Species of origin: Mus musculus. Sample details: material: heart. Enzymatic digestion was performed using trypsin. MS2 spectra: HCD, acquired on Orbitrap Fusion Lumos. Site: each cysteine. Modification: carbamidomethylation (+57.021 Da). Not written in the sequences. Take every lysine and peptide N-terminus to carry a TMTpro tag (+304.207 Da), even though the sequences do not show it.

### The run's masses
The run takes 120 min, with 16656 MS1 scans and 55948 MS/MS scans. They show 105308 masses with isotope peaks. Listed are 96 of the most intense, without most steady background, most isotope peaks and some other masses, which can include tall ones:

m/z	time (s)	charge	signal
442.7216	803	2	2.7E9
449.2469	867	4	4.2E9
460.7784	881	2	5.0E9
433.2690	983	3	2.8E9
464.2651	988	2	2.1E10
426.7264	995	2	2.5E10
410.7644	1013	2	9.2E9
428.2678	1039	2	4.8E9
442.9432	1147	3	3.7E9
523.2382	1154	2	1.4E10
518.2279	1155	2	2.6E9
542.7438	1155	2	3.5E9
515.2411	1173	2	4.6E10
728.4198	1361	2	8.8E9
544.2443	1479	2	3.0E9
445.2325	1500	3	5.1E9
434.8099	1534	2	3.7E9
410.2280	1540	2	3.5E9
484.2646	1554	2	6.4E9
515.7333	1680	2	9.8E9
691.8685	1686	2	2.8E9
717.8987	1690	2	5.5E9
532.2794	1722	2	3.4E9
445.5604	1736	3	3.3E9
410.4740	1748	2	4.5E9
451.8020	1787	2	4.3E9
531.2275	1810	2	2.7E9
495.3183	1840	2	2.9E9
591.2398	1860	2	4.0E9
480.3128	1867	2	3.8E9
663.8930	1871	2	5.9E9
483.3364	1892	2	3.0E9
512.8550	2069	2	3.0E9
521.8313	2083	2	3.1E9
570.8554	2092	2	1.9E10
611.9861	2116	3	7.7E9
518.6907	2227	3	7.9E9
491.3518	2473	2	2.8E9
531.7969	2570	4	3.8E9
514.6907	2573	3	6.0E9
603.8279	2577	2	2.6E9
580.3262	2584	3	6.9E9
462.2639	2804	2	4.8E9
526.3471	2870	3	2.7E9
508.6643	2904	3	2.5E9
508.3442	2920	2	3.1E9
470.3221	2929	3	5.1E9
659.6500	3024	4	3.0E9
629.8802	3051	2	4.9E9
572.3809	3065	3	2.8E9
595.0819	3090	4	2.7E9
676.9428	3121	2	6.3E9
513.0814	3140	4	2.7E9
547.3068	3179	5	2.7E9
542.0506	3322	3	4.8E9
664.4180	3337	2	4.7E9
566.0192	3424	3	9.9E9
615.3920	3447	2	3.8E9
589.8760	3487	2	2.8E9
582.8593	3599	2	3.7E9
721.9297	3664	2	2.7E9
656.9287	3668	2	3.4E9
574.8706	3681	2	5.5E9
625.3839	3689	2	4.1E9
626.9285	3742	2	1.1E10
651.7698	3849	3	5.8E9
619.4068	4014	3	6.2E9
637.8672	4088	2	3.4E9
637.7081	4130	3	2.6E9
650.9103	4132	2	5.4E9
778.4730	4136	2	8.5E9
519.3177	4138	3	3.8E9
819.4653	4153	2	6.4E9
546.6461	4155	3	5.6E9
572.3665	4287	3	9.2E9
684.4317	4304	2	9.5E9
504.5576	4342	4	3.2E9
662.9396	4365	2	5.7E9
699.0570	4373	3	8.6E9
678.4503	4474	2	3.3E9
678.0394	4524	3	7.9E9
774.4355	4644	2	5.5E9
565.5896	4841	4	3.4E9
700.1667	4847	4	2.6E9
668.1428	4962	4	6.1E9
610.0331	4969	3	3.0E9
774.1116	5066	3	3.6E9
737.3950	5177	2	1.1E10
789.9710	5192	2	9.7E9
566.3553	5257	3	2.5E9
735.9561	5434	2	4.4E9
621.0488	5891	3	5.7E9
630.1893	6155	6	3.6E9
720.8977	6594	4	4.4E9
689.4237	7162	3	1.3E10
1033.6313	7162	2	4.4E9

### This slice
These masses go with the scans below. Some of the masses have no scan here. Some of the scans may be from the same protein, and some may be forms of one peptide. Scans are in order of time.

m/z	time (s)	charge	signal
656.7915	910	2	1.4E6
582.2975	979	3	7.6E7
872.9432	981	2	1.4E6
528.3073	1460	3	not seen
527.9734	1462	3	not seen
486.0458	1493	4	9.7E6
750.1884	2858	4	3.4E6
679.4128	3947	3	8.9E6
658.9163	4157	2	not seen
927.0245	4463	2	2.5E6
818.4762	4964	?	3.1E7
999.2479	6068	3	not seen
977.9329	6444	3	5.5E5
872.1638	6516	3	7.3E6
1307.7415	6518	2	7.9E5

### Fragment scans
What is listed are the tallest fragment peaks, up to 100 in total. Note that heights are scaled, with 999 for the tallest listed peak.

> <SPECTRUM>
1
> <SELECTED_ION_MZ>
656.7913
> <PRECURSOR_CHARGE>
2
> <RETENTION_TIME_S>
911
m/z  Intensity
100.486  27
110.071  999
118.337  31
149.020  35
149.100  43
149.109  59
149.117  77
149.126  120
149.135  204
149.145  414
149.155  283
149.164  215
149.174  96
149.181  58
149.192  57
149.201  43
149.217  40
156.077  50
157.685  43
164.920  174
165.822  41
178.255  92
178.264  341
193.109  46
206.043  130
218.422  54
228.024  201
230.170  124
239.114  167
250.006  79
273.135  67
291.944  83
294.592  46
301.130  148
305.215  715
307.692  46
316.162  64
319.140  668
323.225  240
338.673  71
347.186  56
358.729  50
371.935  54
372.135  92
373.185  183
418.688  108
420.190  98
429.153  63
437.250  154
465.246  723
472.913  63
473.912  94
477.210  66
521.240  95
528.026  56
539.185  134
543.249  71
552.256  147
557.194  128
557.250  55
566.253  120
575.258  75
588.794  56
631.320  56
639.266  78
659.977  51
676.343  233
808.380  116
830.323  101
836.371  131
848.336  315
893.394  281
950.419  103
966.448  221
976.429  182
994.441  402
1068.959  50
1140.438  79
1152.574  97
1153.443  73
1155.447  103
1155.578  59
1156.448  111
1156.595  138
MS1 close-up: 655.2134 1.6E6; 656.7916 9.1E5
Assigned peaks: 110.071 = Imm-H | 465.246 = b_1 | 305.215 = intact tag | 319.140 = y_2 | 994.441 = b_6 | 848.336 = y_7 | 893.394 = b_5 | 676.343 = b_3 | 966.448 = a_6 | 976.429 = b_6-H2O | 437.250 = a_1 | 301.130 = y_2-H2O | 836.371 = b_4 | 566.253 = b_7 2+ | 808.380 = a_4 | 830.323 = y_7-H2O | 420.190 = y_3 | 372.135 = internal PNC | 477.210 = y_4 | 429.153 = internal PNCG | 557.250 = b_7-H2O 2+
Interpretation: CPNCGTHY
Reliability: 99%

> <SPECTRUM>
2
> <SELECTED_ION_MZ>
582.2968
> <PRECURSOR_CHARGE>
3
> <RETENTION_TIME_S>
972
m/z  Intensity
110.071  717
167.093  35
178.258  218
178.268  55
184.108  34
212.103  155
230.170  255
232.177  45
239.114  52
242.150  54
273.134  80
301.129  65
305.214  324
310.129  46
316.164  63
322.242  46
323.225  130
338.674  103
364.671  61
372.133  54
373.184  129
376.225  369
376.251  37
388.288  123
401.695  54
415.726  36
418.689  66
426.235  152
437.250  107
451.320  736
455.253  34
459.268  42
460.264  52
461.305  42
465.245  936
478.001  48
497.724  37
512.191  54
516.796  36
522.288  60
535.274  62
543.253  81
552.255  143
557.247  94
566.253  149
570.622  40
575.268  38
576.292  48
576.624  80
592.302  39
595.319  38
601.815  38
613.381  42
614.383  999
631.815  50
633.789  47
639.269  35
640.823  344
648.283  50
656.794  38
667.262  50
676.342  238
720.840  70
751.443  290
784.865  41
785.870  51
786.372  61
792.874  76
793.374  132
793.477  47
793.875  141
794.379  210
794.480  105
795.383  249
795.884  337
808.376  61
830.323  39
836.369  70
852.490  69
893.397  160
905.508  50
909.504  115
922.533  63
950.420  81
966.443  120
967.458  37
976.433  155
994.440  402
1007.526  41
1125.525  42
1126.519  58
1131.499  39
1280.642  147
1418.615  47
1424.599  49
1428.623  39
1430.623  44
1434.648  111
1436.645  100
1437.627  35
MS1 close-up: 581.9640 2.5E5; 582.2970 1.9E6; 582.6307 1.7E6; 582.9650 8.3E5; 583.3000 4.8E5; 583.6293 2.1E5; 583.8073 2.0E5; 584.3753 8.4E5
Relative to scan 1, this peptide measures about 432.30 Da heavier. Shared peaks include that scan's b_1, b_3, b_4, b_5, b_6 and b_7 2+. Shifted by that mass: scan 1's y_2 to 751.443 (y_3 here), y_3 to 852.490 (y_4 here), y_4 to 909.504 (y_5 here), y_7 to 1280.642 (y_8 here).
Assigned peaks: 614.383 = y_2 | 465.245 = b_1 | 451.320 = y_1 | 110.071 = Imm-H | 994.440 = b_6 | 376.225 = y_3 2+ | 640.823 = y_8 2+ | 305.214 = intact tag | 751.443 = y_3 | 676.342 = b_3 | 893.397 = b_5 | 212.103 = internal PN | 976.433 = b_6-H2O | 566.253 = b_7 2+ | 1280.642 = y_8 | 966.443 = a_6 | 909.504 = y_5 | 437.250 = a_1 | 557.247 = b_7-H2O 2+ | 576.624 = precursor-NH3 3+ | 273.134 = internal HY-CO | 836.369 = b_4 | 852.490 = y_4 | 301.129 = internal HY | 535.274 = y_6 2+ | 808.376 = a_4 | 372.133 = internal PNC | 239.114 = internal TH | 631.815 = y_8-H2O 2+ | 667.262 = internal PNCGTH | 576.292 = precursor-H2O 3+ | 592.302 = y_7 2+ | 1131.499 = b_7 | 639.269 = b_8-NH3 2+ | 184.108 = internal PN-CO
Interpretation: CPNCGTHYK
Reliability: 99%

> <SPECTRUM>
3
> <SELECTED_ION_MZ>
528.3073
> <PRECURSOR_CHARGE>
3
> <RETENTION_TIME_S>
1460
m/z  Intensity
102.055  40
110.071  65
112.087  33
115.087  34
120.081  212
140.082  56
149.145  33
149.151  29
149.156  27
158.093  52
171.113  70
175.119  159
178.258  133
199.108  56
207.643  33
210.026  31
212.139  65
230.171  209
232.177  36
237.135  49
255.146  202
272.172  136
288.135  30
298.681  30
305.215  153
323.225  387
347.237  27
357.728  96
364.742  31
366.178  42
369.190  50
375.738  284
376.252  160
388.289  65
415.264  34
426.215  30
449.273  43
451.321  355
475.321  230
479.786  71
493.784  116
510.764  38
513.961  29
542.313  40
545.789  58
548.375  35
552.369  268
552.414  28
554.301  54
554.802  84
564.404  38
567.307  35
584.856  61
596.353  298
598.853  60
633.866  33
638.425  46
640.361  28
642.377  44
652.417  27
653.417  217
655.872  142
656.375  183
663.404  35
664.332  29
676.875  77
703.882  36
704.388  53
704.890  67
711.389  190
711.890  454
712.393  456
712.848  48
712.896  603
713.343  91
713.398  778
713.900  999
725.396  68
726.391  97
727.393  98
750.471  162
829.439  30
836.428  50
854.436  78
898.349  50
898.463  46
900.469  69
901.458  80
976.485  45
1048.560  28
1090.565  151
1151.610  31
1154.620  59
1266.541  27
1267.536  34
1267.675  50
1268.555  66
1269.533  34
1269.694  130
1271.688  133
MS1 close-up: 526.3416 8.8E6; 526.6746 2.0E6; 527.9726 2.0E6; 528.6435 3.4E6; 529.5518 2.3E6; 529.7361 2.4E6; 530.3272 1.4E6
Assigned peaks: 596.353 = y_5 | 475.321 = b_2 | 255.146 = y_2-NH3 | 656.375 = b_9 2+ iso1 | 376.252 = b_1 | 175.119 = y_1 | 305.215 = intact tag | 1090.565 = y_9-NH3 | 655.872 = b_9 2+ | 272.172 = y_2 | 493.784 = b_6 2+ | 554.802 = y_9 2+ iso1 | 854.436 = y_7 | 725.396 = y_6 | 598.853 = b_8 2+ | 545.789 = y_9-NH3 2+ | 554.301 = y_9 2+ | 158.093 = y_1-NH3 | 836.428 = y_7-H2O | 369.190 = y_3-NH3 | 102.055 = Imm-E | 542.313 = b_7 2+ | 112.087 = Imm-R-NH3 | 364.742 = b_4 2+ | 298.681 = y_5 2+
Interpretation: AVPREEPLNPR selected as M+1
Reliability: 99%

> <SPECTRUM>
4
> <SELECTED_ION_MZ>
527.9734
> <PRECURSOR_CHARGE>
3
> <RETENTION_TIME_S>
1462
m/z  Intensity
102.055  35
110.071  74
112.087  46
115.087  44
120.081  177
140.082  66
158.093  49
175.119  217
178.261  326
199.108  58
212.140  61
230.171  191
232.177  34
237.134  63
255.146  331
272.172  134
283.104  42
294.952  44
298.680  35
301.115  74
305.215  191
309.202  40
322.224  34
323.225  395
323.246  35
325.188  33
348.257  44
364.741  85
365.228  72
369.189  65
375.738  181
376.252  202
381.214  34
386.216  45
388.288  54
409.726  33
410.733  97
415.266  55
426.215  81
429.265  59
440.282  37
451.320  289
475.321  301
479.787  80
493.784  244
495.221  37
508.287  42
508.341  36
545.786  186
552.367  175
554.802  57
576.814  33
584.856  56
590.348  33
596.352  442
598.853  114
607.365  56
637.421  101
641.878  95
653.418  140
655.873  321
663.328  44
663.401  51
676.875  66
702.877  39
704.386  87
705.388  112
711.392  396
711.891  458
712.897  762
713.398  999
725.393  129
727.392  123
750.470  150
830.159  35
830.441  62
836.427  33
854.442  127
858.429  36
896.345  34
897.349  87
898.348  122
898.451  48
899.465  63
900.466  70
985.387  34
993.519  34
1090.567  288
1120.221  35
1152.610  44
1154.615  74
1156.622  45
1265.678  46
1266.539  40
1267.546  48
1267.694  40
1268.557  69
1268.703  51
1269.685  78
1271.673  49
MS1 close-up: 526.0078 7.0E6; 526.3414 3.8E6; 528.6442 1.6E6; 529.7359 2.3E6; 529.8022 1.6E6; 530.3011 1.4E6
Assigned peaks: 596.352 = y_5 | 255.146 = y_2-NH3 | 655.873 = b_9 2+ | 475.321 = b_2 | 1090.567 = y_9-NH3 | 493.784 = b_6 2+ | 175.119 = y_1 | 376.252 = b_1 | 305.215 = intact tag | 545.786 = y_9-NH3 2+ | 272.172 = y_2 | 725.393 = y_6 | 854.442 = y_7 | 598.853 = b_8 2+ | 364.741 = b_4 2+ | 369.189 = y_3-NH3 | 429.265 = b_5 2+ | 158.093 = y_1-NH3 | 112.087 = Imm-R-NH3 | 386.216 = y_3 | 348.257 = a_1 | 102.055 = Imm-E | 298.680 = y_5 2+ | 993.519 = y_8-NH3 | 325.188 = internal PLN | 836.427 = y_7-H2O
Interpretation: AVPREEPLNPR
Reliability: 99%

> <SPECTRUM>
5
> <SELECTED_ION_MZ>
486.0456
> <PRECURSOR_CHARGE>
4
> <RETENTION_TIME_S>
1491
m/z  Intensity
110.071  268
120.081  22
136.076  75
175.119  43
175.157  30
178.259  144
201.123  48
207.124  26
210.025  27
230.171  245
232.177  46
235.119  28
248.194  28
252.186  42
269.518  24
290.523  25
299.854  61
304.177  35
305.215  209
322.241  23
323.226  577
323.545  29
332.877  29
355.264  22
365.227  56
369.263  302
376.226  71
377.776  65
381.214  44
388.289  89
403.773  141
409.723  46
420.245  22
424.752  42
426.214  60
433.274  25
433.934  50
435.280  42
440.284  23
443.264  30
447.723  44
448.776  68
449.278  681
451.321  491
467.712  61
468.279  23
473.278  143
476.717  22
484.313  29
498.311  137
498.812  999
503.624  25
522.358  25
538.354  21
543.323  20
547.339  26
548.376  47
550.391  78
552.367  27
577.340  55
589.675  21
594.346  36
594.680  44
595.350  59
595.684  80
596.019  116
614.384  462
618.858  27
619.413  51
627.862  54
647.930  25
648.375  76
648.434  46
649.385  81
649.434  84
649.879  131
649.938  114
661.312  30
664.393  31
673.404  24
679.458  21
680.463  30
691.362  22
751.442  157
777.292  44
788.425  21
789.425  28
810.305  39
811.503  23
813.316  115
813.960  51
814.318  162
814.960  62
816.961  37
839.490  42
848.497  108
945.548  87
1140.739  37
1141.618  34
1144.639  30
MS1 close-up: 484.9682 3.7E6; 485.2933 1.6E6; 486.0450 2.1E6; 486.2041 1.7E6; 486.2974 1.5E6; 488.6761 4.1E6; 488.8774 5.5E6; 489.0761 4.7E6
Assigned peaks: 498.812 = b_3 2+ | 449.278 = b_2 2+ | 451.321 = y_1 | 614.384 = y_2 | 369.263 = b_1 2+ | 110.071 = Imm-H | 305.215 = intact tag | 751.442 = y_3 | 473.278 = y_5 2+ | 848.497 = y_4 | 945.548 = y_5 | 136.076 = Imm-Y | 376.226 = y_3 2+ | 424.752 = y_4 2+ | 664.393 = b_6 2+ | 443.264 = b_6 3+ | 235.119 = internal PH | 207.124 = internal PH-CO | 547.339 = b_4 2+
Interpretation: KCVPPHYK
Reliability: 99%

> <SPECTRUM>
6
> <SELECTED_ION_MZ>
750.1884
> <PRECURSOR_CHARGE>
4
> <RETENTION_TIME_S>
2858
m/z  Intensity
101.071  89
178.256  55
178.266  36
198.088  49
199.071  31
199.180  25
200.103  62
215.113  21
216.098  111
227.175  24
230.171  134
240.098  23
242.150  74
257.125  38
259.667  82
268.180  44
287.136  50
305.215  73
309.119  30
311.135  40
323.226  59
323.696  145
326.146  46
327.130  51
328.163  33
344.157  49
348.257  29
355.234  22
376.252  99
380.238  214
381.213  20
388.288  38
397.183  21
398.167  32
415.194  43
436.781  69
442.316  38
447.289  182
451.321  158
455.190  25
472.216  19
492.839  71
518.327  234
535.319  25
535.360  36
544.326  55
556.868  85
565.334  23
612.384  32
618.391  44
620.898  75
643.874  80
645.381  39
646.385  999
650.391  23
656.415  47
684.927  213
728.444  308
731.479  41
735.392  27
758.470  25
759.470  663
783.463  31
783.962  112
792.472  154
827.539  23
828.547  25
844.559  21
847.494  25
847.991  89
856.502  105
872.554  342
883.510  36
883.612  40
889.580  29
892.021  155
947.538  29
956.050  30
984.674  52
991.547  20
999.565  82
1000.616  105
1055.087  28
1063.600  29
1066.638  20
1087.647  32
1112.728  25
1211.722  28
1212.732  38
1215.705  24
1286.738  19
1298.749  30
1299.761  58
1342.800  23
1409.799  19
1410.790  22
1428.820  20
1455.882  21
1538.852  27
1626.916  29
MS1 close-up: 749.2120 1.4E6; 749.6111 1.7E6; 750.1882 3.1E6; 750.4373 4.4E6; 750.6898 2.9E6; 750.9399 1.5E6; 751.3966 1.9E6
Assigned peaks: 646.385 = b_4 | 759.470 = b_5 | 872.554 = b_6 | 728.444 = y_8 2+ | 518.327 = b_3 | 684.927 = y_7 2+ | 447.289 = b_2 | 451.321 = y_1 | 892.021 = y_11 2+ | 792.472 = y_9 2+ | 783.962 = y_9-NH3 2+ | 216.098 = internal QS | 856.502 = y_10 2+ | 1000.616 = b_7 | 376.252 = b_1 | 101.071 = Imm-Q | 847.991 = y_10-NH3 2+ | 556.868 = y_4 2+ | 999.565 = y_13 2+ | 620.898 = y_5 2+ | 242.150 = internal QL | 305.215 = intact tag | 492.839 = y_3 2+ | 200.103 = internal AQ | 984.674 = y_3 | 287.136 = internal SQA | 344.157 = internal QSQ | 198.088 = internal QS-H2O | 656.415 = y_6 2+ | 326.146 = internal QSQ-H2O | 618.391 = a_4 | 415.194 = internal QSQA | 731.479 = a_5 | 442.316 = y_2 2+ | 257.125 = internal QQ | 883.510 = y_11-NH3 2+ | 328.163 = internal QAQ | 1087.647 = b_8 | 612.384 = y_5-NH3 2+ | 783.463 = y_9-H2O 2+ | 956.050 = y_12 2+ | 348.257 = a_1 | 947.538 = y_12-NH3 2+ | 1063.600 = y_14 2+ | 1055.087 = y_14-NH3 2+ | 847.494 = y_10-H2O 2+ | 1112.728 = y_4 | 199.180 = internal LL-CO | 227.175 = internal LL | 1215.705 = b_9 | 355.234 = internal QLL | 844.559 = a_6 | 1455.882 = y_8 | 1286.738 = b_10
Interpretation: AAAQLLQSQAQQSGAQQTKK
Reliability: 99%

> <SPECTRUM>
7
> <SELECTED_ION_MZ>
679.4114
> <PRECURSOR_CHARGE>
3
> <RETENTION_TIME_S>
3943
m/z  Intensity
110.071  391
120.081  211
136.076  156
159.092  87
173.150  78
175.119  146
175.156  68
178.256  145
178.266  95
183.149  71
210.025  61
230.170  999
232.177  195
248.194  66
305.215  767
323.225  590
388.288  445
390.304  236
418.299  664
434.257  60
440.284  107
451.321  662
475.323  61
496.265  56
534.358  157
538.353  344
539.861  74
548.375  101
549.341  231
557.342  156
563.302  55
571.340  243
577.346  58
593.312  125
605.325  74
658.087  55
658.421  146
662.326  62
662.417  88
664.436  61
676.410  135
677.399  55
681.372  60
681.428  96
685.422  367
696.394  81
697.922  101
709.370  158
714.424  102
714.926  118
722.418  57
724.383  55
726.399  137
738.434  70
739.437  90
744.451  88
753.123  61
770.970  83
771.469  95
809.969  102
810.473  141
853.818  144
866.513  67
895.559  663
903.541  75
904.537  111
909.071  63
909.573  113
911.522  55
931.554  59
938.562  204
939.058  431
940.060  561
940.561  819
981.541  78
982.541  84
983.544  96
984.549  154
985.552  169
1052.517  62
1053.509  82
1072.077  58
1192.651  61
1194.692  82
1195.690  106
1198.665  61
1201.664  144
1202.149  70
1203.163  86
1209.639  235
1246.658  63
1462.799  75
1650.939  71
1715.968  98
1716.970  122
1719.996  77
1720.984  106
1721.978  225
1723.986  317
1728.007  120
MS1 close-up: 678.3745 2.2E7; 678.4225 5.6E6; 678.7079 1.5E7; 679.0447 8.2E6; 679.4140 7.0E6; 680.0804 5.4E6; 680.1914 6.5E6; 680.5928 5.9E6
Assigned peaks: 305.215 = intact tag | 418.299 = b_1 | 895.559 = y_5 | 451.321 = y_1 | 685.422 = y_3 | 538.353 = y_2 | 571.340 = b_4 2+ | 390.304 = a_1 | 549.341 = b_2 | 120.081 = Imm-F | 709.370 = b_3 | 810.473 = y_8 2+ iso1 | 676.410 = b_6 2+ | 809.969 = y_8 2+ | 744.451 = y_7 2+ | 664.436 = y_6 2+ | 681.372 = a_3 | 724.383 = internal MCK
Interpretation: LMCKPIFSK
Reliability: 99%

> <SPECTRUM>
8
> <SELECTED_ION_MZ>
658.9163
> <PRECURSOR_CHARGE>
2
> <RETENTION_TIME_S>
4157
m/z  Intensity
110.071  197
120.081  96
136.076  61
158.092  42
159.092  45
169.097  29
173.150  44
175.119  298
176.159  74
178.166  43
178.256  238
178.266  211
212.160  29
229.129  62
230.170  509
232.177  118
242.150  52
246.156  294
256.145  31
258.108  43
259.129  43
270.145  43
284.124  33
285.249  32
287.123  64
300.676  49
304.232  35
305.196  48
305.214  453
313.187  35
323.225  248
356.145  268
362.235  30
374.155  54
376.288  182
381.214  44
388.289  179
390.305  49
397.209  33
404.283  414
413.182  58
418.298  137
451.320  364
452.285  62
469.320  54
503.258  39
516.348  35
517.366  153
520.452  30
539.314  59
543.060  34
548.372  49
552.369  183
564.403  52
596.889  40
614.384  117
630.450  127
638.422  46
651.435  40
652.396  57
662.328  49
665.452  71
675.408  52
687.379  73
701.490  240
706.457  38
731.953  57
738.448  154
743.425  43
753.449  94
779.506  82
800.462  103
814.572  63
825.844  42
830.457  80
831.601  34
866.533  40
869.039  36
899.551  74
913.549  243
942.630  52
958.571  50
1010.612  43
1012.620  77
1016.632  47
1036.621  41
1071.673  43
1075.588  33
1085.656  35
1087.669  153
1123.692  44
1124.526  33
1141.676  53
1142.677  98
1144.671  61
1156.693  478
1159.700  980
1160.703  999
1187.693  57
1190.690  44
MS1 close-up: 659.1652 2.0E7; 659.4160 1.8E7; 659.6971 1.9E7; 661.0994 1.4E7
Assigned peaks: 305.214 = intact tag | 404.283 = b_1 | 175.119 = y_1 | 246.156 = y_2 | 913.549 = y_9 | 376.288 = a_1 | 517.366 = b_2 | 630.450 = b_3 | 800.462 = y_8 | 687.379 = y_7 | 229.129 = y_2-NH3 | 1071.673 = b_8 | 158.092 = y_1-NH3
Interpretation: VLLELAGAAR
Reliability: 95%

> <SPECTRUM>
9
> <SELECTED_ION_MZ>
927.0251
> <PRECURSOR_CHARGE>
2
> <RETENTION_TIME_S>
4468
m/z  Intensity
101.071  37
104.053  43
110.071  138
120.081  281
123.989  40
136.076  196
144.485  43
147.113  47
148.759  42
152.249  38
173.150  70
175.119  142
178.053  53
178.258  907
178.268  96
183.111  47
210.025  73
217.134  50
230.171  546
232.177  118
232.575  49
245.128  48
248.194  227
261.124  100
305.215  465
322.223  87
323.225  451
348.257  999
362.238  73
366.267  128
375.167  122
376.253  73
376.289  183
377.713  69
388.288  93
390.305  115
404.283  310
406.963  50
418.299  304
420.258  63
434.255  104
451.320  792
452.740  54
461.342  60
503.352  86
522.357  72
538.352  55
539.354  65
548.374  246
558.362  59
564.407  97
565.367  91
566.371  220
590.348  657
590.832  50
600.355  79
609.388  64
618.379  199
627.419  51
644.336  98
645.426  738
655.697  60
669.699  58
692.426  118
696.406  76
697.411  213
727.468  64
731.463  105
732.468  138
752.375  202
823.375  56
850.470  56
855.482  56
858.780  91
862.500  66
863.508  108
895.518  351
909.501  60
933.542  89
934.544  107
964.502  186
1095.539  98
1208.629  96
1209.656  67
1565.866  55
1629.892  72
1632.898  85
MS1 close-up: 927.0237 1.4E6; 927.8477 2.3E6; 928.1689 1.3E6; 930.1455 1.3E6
Assigned peaks: 451.320 = y_1 | 645.426 = y_3 | 590.348 = b_3 | 305.215 = intact tag | 548.374 = y_2 | 136.076 = Imm-Y | 964.502 = b_6 | 375.167 = internal PYN | 1095.539 = b_7 | 1208.629 = b_8 | 362.238 = b_1 | 850.470 = b_5 | 627.419 = y_3-H2O | 104.053 = Imm-M
Interpretation: GLDPYNMLPPK
Reliability: 99%

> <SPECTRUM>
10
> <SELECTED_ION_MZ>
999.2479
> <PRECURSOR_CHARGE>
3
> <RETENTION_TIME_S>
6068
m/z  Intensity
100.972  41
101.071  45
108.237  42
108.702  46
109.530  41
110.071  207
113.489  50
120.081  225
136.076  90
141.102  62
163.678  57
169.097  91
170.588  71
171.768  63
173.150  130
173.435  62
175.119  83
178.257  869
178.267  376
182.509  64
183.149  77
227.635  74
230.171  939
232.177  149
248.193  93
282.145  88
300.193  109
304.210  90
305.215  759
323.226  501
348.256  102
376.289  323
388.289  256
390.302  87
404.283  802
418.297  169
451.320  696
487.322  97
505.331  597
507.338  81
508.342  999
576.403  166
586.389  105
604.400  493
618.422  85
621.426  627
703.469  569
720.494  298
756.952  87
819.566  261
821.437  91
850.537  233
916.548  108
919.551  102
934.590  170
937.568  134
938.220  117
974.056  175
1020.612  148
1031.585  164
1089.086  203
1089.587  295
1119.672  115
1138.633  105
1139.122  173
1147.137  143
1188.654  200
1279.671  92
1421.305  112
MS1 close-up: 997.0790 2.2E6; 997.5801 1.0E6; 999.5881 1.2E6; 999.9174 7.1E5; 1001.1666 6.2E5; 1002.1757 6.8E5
Assigned peaks: 508.342 = y_2 | 404.283 = b_1 | 305.215 = intact tag | 451.320 = y_1 | 621.426 = y_3 | 505.331 = b_2 | 703.469 = b_4 | 604.400 = b_3 | 376.289 = a_1 | 720.494 = y_4 | 1089.587 = b_14 2+ iso1 | 819.566 = y_5 | 850.537 = b_5 | 120.081 = Imm-F | 1089.086 = b_14 2+ | 974.056 = b_12 2+ | 934.590 = y_6 | 576.403 = a_3 | 1020.612 = b_7-H2O | 1147.137 = y_15 2+ | 937.568 = b_6 | 1119.672 = b_8-H2O | 300.193 = internal TVV | 916.548 = b_11 2+ | 586.389 = b_3-H2O | 919.551 = b_6-H2O | 487.322 = b_2-H2O | 1279.671 = y_9
Interpretation: VTVVFSTVFKDDDDVVIGK
Reliability: 99%

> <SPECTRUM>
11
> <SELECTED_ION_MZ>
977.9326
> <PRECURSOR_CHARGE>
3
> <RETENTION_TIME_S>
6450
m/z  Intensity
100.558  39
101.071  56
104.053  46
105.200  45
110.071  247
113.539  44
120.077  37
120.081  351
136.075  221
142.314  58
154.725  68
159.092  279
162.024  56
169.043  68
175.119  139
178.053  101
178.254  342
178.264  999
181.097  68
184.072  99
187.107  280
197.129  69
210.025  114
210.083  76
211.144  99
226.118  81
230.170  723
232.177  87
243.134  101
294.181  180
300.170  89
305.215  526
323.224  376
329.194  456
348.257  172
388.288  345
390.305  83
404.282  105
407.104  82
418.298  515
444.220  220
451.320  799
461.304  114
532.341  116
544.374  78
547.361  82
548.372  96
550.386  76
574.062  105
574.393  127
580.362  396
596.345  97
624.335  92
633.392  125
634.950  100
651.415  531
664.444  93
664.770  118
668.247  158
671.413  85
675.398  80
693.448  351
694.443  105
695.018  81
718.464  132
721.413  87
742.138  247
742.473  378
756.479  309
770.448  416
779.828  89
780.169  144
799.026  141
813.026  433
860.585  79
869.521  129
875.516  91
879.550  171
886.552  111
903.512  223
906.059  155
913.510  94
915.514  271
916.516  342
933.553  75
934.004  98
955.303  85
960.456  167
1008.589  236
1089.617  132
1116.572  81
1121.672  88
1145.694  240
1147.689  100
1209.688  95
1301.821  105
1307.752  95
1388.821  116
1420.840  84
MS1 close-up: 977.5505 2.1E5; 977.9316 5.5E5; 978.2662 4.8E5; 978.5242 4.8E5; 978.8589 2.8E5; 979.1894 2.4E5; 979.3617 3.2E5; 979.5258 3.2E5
Assigned peaks: 451.320 = y_1 | 651.415 = b_6 2+ | 305.215 = intact tag | 418.298 = b_1 | 813.026 = b_9 2+ | 770.448 = b_4 | 580.362 = y_2 | 693.448 = y_3 | 756.479 = b_8 2+ | 159.092 = Imm-W | 110.071 = Imm-H | 1008.589 = y_6 | 879.550 = y_5 | 906.059 = b_10 2+ | 869.521 = b_5 | 633.392 = b_3 | 532.341 = b_2 | 1301.821 = b_6 | 1307.752 = y_8 | 1121.672 = y_7 | 1420.840 = y_9 | 390.305 = a_1
Interpretation: LNTHVKPLIWIESVIEK
Reliability: 99%

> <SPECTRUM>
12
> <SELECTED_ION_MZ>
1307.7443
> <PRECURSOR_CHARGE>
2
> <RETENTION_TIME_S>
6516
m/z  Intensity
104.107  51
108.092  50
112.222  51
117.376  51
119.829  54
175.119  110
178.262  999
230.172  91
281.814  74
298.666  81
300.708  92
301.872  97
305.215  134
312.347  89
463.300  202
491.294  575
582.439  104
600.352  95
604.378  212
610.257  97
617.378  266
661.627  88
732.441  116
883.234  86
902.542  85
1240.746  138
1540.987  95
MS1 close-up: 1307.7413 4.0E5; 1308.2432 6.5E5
Assigned peaks: 491.294 = b_1 | 617.378 = y_5 | 604.378 = b_2 | 463.300 = a_1 | 1240.746 = y_11 | 305.215 = intact tag | 732.441 = b_3 | 175.119 = y_1 | 600.352 = y_5-NH3 | 902.542 = b_5
Interpretation: WIQGLQETNPTLAQIPVVFR
Reliability: 90%

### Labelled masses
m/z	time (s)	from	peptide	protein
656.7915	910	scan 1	CPNCGTHY	Cox5b
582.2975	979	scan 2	CPNCGTHYK	Cox5b
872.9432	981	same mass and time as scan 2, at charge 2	CPNCGTHYK	Cox5b
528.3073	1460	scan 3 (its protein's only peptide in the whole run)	AVPREEPLNPR selected as M+1	Inppl1 (rests on one peptide)
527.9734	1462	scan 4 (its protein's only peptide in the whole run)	AVPREEPLNPR	Inppl1 (rests on one peptide)
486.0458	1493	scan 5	KCVPPHYK	Timm10
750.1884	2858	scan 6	AAAQLLQSQAQQSGAQQTKK	Septin11
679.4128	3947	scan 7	LMCKPIFSK	Eif2s3x (or a close relative)
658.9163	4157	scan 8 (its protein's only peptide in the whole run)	VLLELAGAAR	Arrdc2 (rests on one peptide)
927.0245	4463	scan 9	GLDPYNMLPPK	Cox5b
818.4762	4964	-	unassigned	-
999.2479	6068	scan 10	VTVVFSTVFKDDDDVVIGK	Arpc2
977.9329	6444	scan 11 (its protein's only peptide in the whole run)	LNTHVKPLIWIESVIEK	Ap1m1 (rests on one peptide)
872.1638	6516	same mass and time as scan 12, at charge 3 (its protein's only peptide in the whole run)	WIQGLQETNPTLAQIPVVFR	Ecsit (rests on one peptide)
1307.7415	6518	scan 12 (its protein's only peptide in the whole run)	WIQGLQETNPTLAQIPVVFR	Ecsit (rests on one peptide)

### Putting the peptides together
- Scans 1, 2 and 9: 3 peptides of Cytochrome c oxidase subunit 5B, mitochondrial (Cox5b, P19536). These scans cover residues 57-67 and 112-120 of its 128 residues.